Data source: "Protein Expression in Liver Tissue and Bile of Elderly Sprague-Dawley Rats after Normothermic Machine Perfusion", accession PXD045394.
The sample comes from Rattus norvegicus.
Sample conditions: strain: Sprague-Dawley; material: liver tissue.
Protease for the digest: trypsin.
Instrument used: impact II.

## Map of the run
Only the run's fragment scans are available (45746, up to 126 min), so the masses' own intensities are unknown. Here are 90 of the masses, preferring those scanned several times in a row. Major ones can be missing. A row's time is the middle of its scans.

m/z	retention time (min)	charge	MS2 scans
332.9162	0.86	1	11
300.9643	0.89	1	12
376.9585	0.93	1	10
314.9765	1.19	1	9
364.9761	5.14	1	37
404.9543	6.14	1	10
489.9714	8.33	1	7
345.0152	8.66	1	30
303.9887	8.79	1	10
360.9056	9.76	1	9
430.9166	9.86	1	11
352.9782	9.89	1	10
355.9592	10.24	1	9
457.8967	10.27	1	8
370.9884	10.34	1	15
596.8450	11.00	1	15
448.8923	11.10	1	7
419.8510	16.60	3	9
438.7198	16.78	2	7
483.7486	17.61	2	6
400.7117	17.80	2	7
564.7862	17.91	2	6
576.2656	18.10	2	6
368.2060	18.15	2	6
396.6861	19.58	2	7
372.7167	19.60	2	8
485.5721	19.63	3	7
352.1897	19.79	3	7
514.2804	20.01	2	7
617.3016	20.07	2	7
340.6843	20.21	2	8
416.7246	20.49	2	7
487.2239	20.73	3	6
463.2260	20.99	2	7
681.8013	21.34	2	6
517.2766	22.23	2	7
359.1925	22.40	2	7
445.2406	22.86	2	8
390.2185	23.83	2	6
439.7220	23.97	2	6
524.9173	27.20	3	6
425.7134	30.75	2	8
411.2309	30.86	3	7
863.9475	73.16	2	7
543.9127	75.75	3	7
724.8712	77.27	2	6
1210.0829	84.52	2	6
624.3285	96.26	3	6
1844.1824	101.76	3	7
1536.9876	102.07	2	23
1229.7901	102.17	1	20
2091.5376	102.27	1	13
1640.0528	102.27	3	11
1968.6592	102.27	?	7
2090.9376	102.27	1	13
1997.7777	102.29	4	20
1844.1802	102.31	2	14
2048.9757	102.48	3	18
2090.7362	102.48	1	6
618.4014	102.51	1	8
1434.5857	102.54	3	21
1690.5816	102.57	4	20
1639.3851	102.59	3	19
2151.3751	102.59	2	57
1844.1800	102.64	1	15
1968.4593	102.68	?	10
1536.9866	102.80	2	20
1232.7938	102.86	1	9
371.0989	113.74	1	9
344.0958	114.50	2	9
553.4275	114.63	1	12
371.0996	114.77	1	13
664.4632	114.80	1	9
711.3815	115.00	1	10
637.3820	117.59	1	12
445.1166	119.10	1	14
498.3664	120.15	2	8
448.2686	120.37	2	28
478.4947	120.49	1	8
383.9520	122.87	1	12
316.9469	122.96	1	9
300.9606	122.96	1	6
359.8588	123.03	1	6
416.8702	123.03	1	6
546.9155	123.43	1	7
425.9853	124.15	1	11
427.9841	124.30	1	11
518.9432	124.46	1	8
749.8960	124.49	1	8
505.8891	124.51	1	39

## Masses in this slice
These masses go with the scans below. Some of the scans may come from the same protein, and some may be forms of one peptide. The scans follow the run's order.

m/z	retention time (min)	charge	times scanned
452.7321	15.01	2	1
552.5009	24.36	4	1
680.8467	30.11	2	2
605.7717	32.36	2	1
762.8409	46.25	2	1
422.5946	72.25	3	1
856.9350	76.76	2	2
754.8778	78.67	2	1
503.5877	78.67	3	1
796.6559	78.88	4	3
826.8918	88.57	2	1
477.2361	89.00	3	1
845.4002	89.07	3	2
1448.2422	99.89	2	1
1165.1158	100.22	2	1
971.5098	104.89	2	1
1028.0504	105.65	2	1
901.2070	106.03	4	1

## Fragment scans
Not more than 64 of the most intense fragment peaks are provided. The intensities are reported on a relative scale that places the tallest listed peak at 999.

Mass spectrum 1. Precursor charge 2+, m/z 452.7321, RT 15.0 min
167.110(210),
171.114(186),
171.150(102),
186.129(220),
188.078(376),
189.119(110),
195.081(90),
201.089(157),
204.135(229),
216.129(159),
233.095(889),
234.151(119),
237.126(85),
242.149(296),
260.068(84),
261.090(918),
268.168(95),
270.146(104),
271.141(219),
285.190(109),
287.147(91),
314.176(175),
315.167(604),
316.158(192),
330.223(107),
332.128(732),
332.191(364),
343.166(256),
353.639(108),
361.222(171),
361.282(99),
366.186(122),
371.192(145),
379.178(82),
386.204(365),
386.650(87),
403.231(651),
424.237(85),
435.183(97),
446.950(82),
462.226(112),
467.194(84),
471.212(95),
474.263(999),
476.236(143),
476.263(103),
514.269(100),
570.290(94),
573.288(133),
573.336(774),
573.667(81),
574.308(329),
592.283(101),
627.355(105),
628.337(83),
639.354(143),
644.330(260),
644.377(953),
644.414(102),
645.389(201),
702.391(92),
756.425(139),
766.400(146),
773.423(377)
Assignment: MEAVAAQGK, 0.99
Fragment matches: 474.263 -> y5, 644.377 -> y7, 261.090 -> b2, 233.095 -> a2, 573.336 -> y6, 332.128 -> b3, 403.231 -> y4, 315.167 -> y3-NH3, 773.423 -> y8, 386.204 -> y4-NH3, 332.191 -> y3, 242.149 -> int AVA, 204.135 -> y2, 271.141 -> int AAQ, 171.114 -> int AV, 314.176 -> y7-NH3++, 201.089 -> int EA, 371.192 -> int EAVA, 627.355 -> y7-NH3

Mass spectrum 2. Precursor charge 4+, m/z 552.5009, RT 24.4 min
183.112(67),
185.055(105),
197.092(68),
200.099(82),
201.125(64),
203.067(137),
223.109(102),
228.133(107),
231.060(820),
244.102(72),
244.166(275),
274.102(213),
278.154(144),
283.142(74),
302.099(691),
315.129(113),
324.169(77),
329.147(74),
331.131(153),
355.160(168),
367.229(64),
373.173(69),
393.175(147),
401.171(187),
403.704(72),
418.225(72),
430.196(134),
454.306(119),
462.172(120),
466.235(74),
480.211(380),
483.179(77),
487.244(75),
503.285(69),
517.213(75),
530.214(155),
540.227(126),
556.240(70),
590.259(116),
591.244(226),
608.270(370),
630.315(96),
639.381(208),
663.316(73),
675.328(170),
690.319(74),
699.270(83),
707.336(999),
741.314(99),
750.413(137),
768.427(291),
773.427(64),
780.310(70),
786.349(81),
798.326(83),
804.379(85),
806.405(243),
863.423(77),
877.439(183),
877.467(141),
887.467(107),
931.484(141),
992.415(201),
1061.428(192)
Assignment: ESEHTDVHGSPQVENDGELK, 0.90
Fragment matches: 992.415 -> b9, 1061.428 -> b10-H2O, 675.328 -> y6, 540.227 -> b10++, 804.379 -> y7, 699.270 -> b6, 798.326 -> b7, 786.349 -> y7-H2O, 483.179 -> b4, 780.310 -> b7-H2O

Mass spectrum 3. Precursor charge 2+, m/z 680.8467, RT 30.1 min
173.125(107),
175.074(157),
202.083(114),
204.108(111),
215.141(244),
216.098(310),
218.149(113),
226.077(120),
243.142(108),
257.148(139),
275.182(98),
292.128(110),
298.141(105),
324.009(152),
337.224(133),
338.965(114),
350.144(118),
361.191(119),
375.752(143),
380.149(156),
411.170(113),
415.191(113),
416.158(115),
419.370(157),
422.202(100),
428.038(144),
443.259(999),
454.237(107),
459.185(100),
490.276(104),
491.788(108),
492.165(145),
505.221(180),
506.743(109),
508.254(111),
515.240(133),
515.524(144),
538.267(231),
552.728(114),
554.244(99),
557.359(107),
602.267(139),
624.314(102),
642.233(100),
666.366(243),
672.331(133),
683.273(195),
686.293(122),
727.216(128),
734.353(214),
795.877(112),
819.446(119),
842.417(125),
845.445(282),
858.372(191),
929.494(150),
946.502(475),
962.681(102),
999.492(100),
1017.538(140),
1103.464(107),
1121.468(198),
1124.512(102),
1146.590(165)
Assignment: TNQATGMTLPAQK, 0.90
Fragment matches: 443.259 -> y4, 946.502 -> y9, 216.098 -> b2, 845.445 -> y8, 1017.538 -> y10, 672.331 -> parent-NH3++, 686.293 -> b7-H2O, 415.191 -> b4

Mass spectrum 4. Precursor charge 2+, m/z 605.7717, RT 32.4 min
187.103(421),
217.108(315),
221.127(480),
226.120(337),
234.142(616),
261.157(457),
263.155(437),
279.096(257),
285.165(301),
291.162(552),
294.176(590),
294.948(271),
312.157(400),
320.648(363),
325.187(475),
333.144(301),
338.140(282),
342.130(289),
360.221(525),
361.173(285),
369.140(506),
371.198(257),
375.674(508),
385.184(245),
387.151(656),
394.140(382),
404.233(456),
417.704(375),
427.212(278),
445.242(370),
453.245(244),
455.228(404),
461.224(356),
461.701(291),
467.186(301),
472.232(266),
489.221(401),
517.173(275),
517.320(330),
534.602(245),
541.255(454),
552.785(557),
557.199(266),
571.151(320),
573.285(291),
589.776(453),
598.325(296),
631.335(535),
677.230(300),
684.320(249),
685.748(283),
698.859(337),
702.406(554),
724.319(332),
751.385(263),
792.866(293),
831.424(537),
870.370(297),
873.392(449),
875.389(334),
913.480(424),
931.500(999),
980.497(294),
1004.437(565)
Assignment: KQFNPEEMST, 0.90
Fragment matches: 1004.437 -> b8, 404.233 -> b3, 467.186 -> y4, 338.140 -> y3

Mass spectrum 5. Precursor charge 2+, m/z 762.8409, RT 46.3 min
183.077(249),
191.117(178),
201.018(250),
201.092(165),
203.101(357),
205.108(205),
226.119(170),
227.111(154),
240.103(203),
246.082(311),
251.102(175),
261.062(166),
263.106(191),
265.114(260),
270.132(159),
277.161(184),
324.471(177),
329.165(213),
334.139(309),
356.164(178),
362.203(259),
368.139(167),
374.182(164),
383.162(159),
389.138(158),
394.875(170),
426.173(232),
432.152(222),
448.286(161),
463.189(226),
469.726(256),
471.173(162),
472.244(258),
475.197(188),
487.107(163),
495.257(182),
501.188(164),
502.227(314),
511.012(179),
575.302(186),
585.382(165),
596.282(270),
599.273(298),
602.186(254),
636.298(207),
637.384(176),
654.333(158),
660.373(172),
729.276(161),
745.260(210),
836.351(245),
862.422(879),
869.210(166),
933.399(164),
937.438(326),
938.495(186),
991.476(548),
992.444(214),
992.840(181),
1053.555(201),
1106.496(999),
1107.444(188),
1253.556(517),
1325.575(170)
Assignment: EAAFDETEQDLTR, 0.90
Fragment matches: 1106.496 -> y9, 862.422 -> y7, 991.476 -> y8, 1253.556 -> y10, 334.139 -> int AFD, 183.077 -> b2-H2O

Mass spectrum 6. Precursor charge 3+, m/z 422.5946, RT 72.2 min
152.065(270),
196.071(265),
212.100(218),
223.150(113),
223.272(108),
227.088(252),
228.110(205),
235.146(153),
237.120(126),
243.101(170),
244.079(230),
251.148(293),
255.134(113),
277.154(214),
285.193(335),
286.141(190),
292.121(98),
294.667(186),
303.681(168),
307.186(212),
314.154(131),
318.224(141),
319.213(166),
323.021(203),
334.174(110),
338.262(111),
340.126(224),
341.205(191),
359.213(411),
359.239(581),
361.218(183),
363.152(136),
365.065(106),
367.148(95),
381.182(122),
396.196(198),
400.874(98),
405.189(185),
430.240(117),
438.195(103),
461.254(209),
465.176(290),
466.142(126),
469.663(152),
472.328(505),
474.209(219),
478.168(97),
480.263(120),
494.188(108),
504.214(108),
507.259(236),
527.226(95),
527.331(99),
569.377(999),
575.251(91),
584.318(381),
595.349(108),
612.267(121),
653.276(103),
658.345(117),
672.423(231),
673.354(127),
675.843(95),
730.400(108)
Assignment: HIYLGLPIALR, 0.99
Fragment matches: 569.377 -> y5, 359.239 -> y3, 472.328 -> y4, 584.318 -> b5, 285.193 -> y5++, 251.148 -> b2, 334.174 -> int YLG

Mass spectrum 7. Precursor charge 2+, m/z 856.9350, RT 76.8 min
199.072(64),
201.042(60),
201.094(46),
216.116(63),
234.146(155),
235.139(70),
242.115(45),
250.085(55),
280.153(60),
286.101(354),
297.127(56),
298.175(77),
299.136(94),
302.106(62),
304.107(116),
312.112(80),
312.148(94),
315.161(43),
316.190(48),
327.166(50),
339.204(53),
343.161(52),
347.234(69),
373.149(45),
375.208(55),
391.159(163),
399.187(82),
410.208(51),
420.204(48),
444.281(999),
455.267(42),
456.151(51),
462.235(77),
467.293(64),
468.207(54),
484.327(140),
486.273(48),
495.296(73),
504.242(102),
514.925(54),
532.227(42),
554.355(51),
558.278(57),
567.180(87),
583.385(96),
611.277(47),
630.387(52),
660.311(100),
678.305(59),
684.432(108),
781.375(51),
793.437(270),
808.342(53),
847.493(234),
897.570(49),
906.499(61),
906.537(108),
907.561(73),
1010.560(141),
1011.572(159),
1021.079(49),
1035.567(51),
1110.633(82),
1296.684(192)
Assignment: ESSINFEIYSVPLSK, 0.99
Fragment matches: 444.281 -> y4, 286.101 -> b3-H2O, 793.437 -> y7, 1296.684 -> y11, 391.159 -> int NFE, 234.146 -> y2, 906.537 -> y8, 504.242 -> int INFE, 660.311 -> b6-H2O, 399.187 -> b4-H2O, 462.235 -> int SINF, 298.175 -> int PLS, 347.234 -> y3, 199.072 -> b2-H2O, 678.305 -> b6, 630.387 -> y6, 1035.567 -> y9, 373.149 -> int NFE-H2O

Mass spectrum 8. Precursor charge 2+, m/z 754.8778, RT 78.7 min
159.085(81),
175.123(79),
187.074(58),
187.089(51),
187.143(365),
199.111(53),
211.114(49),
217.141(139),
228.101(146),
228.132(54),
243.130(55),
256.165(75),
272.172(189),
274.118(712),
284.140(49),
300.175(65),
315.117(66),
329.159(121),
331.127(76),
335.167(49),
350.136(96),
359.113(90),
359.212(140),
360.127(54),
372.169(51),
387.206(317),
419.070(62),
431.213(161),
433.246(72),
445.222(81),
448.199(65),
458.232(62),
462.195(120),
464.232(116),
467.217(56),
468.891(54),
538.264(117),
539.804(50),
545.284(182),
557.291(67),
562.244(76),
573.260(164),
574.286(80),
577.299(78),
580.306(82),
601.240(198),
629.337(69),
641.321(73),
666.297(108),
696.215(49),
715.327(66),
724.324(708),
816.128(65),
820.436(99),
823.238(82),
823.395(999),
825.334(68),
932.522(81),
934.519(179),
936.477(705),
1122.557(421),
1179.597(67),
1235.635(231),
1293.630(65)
Assignment: AAMIWIVGEYAER, 0.99
Fragment matches: 823.395 -> y7, 274.118 -> b3, 724.324 -> y6, 936.477 -> y8, 1122.557 -> y9, 387.206 -> b4, 1235.635 -> y10, 431.213 -> int MIW, 359.212 -> a4, 538.264 -> y4, 350.136 -> int GEY

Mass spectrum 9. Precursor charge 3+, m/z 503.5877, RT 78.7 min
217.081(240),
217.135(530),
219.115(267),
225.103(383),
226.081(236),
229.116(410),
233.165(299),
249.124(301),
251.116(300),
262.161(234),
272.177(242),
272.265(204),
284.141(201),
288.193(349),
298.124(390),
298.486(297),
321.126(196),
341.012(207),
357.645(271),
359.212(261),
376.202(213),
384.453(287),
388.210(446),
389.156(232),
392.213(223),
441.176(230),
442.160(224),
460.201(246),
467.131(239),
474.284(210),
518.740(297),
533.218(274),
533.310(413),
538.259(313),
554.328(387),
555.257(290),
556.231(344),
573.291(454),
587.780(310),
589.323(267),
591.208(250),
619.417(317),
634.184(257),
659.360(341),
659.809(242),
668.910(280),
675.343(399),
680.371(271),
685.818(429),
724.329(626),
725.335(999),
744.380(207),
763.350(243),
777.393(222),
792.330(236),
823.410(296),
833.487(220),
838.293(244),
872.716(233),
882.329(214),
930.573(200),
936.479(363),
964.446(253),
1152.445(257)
Same neutral mass as scan 8, in a different charge state and at about the same time. Shared peaks include that scan's y4, y6, y7 and y8.
Assignment: AAMIWIVGEYAER, 0.90
Fragment matches: 724.329 -> y6, 573.291 -> b5, 675.343 -> y11-NH3++, 936.479 -> y8, 538.259 -> y4, 823.410 -> y7

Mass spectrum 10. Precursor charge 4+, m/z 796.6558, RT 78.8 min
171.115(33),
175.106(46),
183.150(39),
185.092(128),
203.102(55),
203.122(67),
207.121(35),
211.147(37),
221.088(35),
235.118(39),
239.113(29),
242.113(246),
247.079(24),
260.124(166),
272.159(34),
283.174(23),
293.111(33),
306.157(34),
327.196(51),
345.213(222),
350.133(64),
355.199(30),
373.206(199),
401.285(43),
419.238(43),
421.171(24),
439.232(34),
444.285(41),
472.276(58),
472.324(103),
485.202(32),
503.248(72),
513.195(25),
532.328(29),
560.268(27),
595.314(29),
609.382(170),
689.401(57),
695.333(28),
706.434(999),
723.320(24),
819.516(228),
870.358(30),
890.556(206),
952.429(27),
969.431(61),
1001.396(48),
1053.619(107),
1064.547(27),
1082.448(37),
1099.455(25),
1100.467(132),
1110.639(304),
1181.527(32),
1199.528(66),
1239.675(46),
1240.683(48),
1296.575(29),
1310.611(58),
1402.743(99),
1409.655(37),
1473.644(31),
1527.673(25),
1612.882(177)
Assignment: TTGIVMDSGDGVTHTVPIYEGYALPHAILR, 0.99
Fragment matches: 706.434 -> y6, 1110.639 -> y10, 242.113 -> b3-H2O, 819.516 -> y7, 345.213 -> a4, 890.556 -> y8, 373.206 -> b4, 1612.882 -> y14, 609.382 -> y5, 260.124 -> b3, 185.092 -> b2-H2O, 1053.619 -> y9, 472.324 -> y4, 1402.743 -> y12, 503.248 -> int PIYE, 350.133 -> int YEG, 472.276 -> b5, 689.401 -> y6-NH3, 203.102 -> b2, 1240.683 -> y11 iso1, 1239.675 -> y11, 175.106 -> a2, 419.238 -> int ALPH, 401.285 -> y3, 235.118 -> int PH, 306.157 -> int PHA, 272.159 -> int TGI, 439.232 -> int VTHT, 293.111 -> int YE, 355.199 -> b4-H2O, 239.113 -> int TH, 560.268 -> int PIYEG, 513.195 -> int YEGY, 421.171 -> int EGYA

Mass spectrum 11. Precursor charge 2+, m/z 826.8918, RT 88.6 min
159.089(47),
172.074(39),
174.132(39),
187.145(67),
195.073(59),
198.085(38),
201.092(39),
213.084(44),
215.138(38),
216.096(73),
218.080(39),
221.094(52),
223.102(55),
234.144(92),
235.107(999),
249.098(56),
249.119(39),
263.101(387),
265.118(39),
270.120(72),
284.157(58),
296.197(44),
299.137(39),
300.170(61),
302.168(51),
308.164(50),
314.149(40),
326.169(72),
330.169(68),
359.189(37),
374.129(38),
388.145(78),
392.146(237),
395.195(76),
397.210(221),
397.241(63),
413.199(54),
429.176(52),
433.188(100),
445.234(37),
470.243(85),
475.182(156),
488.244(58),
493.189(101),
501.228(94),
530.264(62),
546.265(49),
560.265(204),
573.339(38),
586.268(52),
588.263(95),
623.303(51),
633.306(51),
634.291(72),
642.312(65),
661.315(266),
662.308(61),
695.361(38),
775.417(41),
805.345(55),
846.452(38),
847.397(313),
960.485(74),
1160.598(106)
Assignment: DFETLSIWTYYSK, 0.99
Fragment matches: 235.107 -> a2, 263.101 -> b2, 847.397 -> y6, 661.315 -> y5, 392.146 -> b3, 397.210 -> y3, 560.265 -> y4, 475.182 -> b4-H2O, 1160.598 -> y9, 493.189 -> b4, 588.263 -> b5-H2O, 234.144 -> y2, 960.485 -> y7, 187.145 -> int TL-CO, 300.170 -> int IW, 159.089 -> immonium W, 265.118 -> int TY, 374.129 -> b3-H2O, 215.138 -> int TL

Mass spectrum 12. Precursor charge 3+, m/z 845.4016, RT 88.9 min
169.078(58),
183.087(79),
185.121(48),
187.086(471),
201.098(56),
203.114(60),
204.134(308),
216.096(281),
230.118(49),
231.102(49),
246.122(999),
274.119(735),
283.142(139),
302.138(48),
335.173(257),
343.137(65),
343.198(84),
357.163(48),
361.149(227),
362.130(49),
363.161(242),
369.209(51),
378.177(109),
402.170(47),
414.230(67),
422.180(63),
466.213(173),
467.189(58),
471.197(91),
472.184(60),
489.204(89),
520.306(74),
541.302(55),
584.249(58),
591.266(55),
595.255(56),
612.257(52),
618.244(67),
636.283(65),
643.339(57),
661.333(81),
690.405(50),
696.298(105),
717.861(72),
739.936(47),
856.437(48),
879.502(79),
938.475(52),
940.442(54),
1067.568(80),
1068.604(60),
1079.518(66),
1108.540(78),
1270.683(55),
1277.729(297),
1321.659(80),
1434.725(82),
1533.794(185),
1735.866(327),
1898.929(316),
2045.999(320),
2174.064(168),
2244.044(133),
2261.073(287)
Assignment: SWSQFYSDVLGRPTTLTEMMGK, 0.99
Fragment matches: 246.122 -> a2, 274.119 -> b2, 1735.866 -> y16, 2045.999 -> y18, 1898.929 -> y17, 204.134 -> y2, 2261.073 -> y20, 216.096 -> int SQ, 335.173 -> y3, 361.149 -> b3, 1533.794 -> y14, 466.213 -> y4, 2174.064 -> y19, 2244.044 -> y20-NH3, 696.298 -> y6, 471.197 -> b4-H2O, 489.204 -> b4, 1434.725 -> y13, 661.333 -> y12++, 1321.659 -> y12, 1108.540 -> y10, 636.283 -> b5, 343.137 -> b3-H2O, 472.184 -> b4-NH3, 595.255 -> y5

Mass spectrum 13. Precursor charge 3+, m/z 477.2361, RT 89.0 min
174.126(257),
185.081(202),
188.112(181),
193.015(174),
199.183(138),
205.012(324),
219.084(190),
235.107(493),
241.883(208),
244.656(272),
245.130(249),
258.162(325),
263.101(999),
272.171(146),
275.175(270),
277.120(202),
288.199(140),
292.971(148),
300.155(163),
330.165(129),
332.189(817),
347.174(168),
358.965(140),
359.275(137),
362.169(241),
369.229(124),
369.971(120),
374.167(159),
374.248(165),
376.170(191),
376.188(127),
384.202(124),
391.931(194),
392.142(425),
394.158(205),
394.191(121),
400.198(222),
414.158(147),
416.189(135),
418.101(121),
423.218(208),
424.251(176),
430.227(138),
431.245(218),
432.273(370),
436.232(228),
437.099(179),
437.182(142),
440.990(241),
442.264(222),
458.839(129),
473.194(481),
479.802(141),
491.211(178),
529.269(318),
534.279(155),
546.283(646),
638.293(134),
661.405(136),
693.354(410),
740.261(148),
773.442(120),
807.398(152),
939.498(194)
Assignment: DFEVFVFDVGQK, 0.99
Fragment matches: 263.101 -> b2, 332.189 -> y3, 546.283 -> y5, 235.107 -> a2, 392.142 -> b3, 693.354 -> y6, 529.269 -> y5-NH3, 275.175 -> y2, 362.169 -> int VFD, 939.498 -> y8, 491.211 -> b4, 638.293 -> b5

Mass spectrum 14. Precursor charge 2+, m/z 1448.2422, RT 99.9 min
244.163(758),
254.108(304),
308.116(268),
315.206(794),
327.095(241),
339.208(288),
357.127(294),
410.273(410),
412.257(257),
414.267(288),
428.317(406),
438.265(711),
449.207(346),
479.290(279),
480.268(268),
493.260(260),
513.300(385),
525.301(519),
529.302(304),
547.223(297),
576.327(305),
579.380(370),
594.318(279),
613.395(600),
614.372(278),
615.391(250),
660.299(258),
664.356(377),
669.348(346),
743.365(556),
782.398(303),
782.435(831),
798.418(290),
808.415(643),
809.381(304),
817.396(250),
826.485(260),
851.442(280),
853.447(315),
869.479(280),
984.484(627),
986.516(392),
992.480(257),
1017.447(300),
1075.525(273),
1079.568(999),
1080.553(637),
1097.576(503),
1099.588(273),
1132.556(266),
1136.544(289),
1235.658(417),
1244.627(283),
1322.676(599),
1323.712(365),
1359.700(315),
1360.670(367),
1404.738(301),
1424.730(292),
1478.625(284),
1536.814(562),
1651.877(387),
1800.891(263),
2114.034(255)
Assignment: LGAPVSSGLSDLFDLTSGVGTLSGSYVAPK, 0.99
Fragment matches: 1079.568 -> y11, 782.435 -> b9, 315.206 -> y3, 244.163 -> y2, 438.265 -> b5, 808.415 -> y8, 984.484 -> b11, 1322.676 -> y14, 1536.814 -> y16, 525.301 -> b6, 1097.576 -> b12, 1235.658 -> y13, 410.273 -> a5, 1651.877 -> y17, 664.356 -> y6, 669.348 -> b8, 1359.700 -> b14, 339.208 -> b4, 414.267 -> y4, 1244.627 -> b13, 851.442 -> b10-H2O, 869.479 -> b10, 594.318 -> b7-H2O, 2114.034 -> y21

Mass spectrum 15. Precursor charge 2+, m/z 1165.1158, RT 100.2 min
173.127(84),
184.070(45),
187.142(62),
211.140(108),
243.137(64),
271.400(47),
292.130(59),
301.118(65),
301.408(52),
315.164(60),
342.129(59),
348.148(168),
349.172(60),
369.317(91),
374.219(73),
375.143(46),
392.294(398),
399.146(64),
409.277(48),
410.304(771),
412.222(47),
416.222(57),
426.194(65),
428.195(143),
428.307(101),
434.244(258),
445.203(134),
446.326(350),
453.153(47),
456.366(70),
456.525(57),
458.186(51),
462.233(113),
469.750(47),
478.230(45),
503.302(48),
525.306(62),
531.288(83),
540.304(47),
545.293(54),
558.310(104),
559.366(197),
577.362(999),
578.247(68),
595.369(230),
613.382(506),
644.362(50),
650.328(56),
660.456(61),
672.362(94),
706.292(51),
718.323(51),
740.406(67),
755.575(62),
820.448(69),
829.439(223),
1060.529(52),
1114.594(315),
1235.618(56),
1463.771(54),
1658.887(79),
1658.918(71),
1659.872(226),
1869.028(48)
Assignment: FSGGLPLPPSYVPVVLSELSDR, 0.60
Fragment matches: 1114.594 -> y10, 829.439 -> y15++, 462.233 -> b5, 672.362 -> b7, 820.448 -> y15-H2O++, 292.130 -> b3, 1463.771 -> y13

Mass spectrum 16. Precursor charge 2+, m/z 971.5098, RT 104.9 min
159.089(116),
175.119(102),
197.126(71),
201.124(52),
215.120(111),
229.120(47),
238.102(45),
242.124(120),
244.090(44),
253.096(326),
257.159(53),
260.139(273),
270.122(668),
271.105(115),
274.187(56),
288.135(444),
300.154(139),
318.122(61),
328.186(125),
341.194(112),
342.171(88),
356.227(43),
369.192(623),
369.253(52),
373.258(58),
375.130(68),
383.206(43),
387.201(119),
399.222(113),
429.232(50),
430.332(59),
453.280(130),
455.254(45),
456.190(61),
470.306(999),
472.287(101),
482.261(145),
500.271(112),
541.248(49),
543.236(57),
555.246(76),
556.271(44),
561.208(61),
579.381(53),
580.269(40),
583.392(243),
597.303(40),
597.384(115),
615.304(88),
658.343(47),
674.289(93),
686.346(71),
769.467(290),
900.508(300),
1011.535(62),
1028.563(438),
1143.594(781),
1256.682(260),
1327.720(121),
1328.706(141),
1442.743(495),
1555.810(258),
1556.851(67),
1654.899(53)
Assignment: WTVLDAIDQMWLPVVR, 0.99
Fragment matches: 470.306 -> y4, 1143.594 -> y9, 270.122 -> b2-H2O, 369.192 -> b3-H2O, 1442.743 -> y12, 288.135 -> b2, 1028.563 -> y8, 900.508 -> y7, 769.467 -> y6, 260.139 -> a2, 1256.682 -> y10, 1555.810 -> y13, 583.392 -> y5, 300.154 -> int LDA, 453.280 -> y4-NH3, 328.186 -> int VLD, 1327.720 -> y11, 387.201 -> b3, 159.089 -> immonium W, 399.222 -> int VLDA, 175.119 -> y1, 615.304 -> b5, 686.346 -> b6, 197.126 -> int PV, 375.130 -> int DQM, 1011.535 -> y8-NH3, 561.208 -> int DQMW, 373.258 -> y3, 274.187 -> y2, 257.159 -> y2-NH3, 1654.899 -> y14, 201.124 -> int TV, 429.232 -> int TVLD, 229.120 -> int LD, 356.227 -> y3-NH3, 597.303 -> b5-H2O

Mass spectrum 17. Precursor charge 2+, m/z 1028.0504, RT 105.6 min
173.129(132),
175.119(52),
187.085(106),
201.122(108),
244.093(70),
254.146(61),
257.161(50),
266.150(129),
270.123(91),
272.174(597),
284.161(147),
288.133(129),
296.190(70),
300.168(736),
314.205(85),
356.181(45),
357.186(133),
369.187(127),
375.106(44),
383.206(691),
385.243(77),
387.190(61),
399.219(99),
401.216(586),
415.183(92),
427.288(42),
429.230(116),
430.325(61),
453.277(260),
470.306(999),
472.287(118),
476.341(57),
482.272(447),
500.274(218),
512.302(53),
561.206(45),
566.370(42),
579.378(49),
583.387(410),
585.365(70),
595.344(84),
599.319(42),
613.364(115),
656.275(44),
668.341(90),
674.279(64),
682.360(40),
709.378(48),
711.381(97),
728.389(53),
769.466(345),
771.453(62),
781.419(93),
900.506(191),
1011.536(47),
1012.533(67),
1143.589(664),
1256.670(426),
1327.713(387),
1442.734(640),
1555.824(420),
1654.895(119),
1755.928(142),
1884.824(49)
Relative to scan 16, this peptide measures about 113.08 Da heavier. Shared peaks include that scan's y6, y7, y9, y10, y11, y12, y13 and y14. Shifted by that mass: that scan's b2 to 401.216 (b3 here), b3 to 500.274 (b4 here), b5 to 728.389 (b6 here).
Assignment: LWTVLDAIDQMWLPVVR, 0.99
Fragment matches: 470.306 -> y4, 300.168 -> b2, 383.206 -> b3-H2O, 1143.589 -> y9, 1442.734 -> y12, 272.174 -> a2, 401.216 -> b3, 482.272 -> b4-H2O, 1256.670 -> y10, 1555.824 -> y13, 583.387 -> y5, 1327.713 -> y11, 769.466 -> y6, 453.277 -> y4-NH3, 500.274 -> b4, 900.506 -> y7, 1755.928 -> y15, 173.129 -> int TV-CO, 288.133 -> int WT, 1654.895 -> y14, 472.287 -> a4, 429.230 -> int TVLD, 613.364 -> b5, 201.122 -> int TV, 399.219 -> int VLDA, 781.419 -> b7-H2O, 270.123 -> int WT-H2O, 314.205 -> int TVL, 244.093 -> int DQ, 728.389 -> b6, 175.119 -> y1, 257.161 -> y2-NH3, 1011.536 -> y8-NH3, 561.206 -> int DQMW, 566.370 -> y5-NH3

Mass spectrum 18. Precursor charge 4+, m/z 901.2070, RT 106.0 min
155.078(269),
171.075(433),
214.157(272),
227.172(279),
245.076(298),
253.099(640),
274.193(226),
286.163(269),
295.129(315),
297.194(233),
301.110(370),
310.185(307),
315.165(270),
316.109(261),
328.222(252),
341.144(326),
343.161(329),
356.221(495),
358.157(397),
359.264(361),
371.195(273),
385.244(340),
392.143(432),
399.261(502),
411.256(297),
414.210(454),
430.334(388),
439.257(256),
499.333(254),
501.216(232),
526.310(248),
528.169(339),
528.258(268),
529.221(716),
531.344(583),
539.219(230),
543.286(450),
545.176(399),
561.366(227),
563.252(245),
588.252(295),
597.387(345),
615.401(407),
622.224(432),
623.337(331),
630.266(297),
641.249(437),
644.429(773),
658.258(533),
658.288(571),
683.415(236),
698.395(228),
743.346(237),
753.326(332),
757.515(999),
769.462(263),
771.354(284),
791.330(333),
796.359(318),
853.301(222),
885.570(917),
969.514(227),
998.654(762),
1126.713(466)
Assignment: IDNADELLESFLDGFHDESTQVQLQLLTAIVK, 0.90
Fragment matches: 757.515 -> y7, 885.570 -> y8, 644.429 -> y6, 998.654 -> y9, 529.221 -> b5, 531.344 -> y5, 658.258 -> b6, 399.261 -> int LLTA, 1126.713 -> y10, 358.157 -> int DEL, 301.110 -> int DNA, 359.264 -> y3, 385.244 -> int TAIV, 753.326 -> b7-H2O, 343.161 -> b3, 630.266 -> a6, 771.354 -> b7, 315.165 -> a3, 316.109 -> int ADE, 328.222 -> int LLT

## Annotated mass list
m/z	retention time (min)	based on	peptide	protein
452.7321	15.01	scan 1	MEAVAAQGK	Pgam1 (or a close relative)
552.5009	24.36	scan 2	ESEHTDVHGSPQVENDGELK	Slco1a1
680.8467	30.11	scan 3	TNQATGMTLPAQK	Rig1
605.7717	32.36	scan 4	KQFNPEEMST	Rig1
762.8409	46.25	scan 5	EAAFDETEQDLTR	Rig1
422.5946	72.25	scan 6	HIYLGLPIALR	Slco1a1
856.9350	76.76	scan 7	ESSINFEIYSVPLSK	Ugt2b1
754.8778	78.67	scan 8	AAMIWIVGEYAER	Ap1b1 (or a close relative)
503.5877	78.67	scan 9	AAMIWIVGEYAER	Ap1b1 (or a close relative)
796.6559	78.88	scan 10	TTGIVMDSGDGVTHTVPIYEGYALPHAILR	Actg1 (or a close relative)
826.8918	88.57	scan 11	DFETLSIWTYYSK	Ugt2b1
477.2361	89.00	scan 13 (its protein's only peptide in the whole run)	DFEVFVFDVGQK	Ctbs (rests on one peptide)
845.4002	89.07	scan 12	SWSQFYSDVLGRPTTLTEMMGK	Ugt2b1
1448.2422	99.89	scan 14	LGAPVSSGLSDLFDLTSGVGTLSGSYVAPK	Ap1b1
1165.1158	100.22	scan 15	FSGGLPLPPSYVPVVLSELSDR (uncertain)	Ugt2b1, if the peptide is right
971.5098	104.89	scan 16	WTVLDAIDQMWLPVVR	Pgam1
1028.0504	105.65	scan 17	LWTVLDAIDQMWLPVVR	Pgam1
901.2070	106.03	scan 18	IDNADELLESFLDGFHDESTQVQLQLLTAIVK	Ap1b1

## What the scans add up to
- Scans 1, 16 and 17: 3 peptides of Phosphoglycerate mutase 1 (Pgam1, P25113). These scans cover residues 67-83 and 243-251 of its 254 residues. 1 of the peptides could also come from a close relative.
- Scans 2 and 6: 2 peptides of Solute carrier organic anion transporter family member 1A1 (Slco1a1, P46720). These scans cover residues 599-609 and 648-667 of its 670 residues.
- Scans 3, 4 and 5: 3 peptides of RNA helicase (Rig1, A0A8I6GKW7). These scans cover residues 577-589, 668-680 and 917-926 of its 926 residues.
- Scans 7, 11 and 12: 3 peptides of UDP-glucuronosyltransferase 2B1 (Ugt2b1, P09875). These scans cover residues 69-83, 100-112 and 232-253 of its 529 residues. Scan 15 may belong here too.
- Scans 8, 9, 14 and 18: 3 peptides of AP-1 complex subunit beta-1 (Ap1b1, P52303). These scans cover residues 446-490 and 694-723 of its 949 residues. 1 of the peptides could also come from a close relative.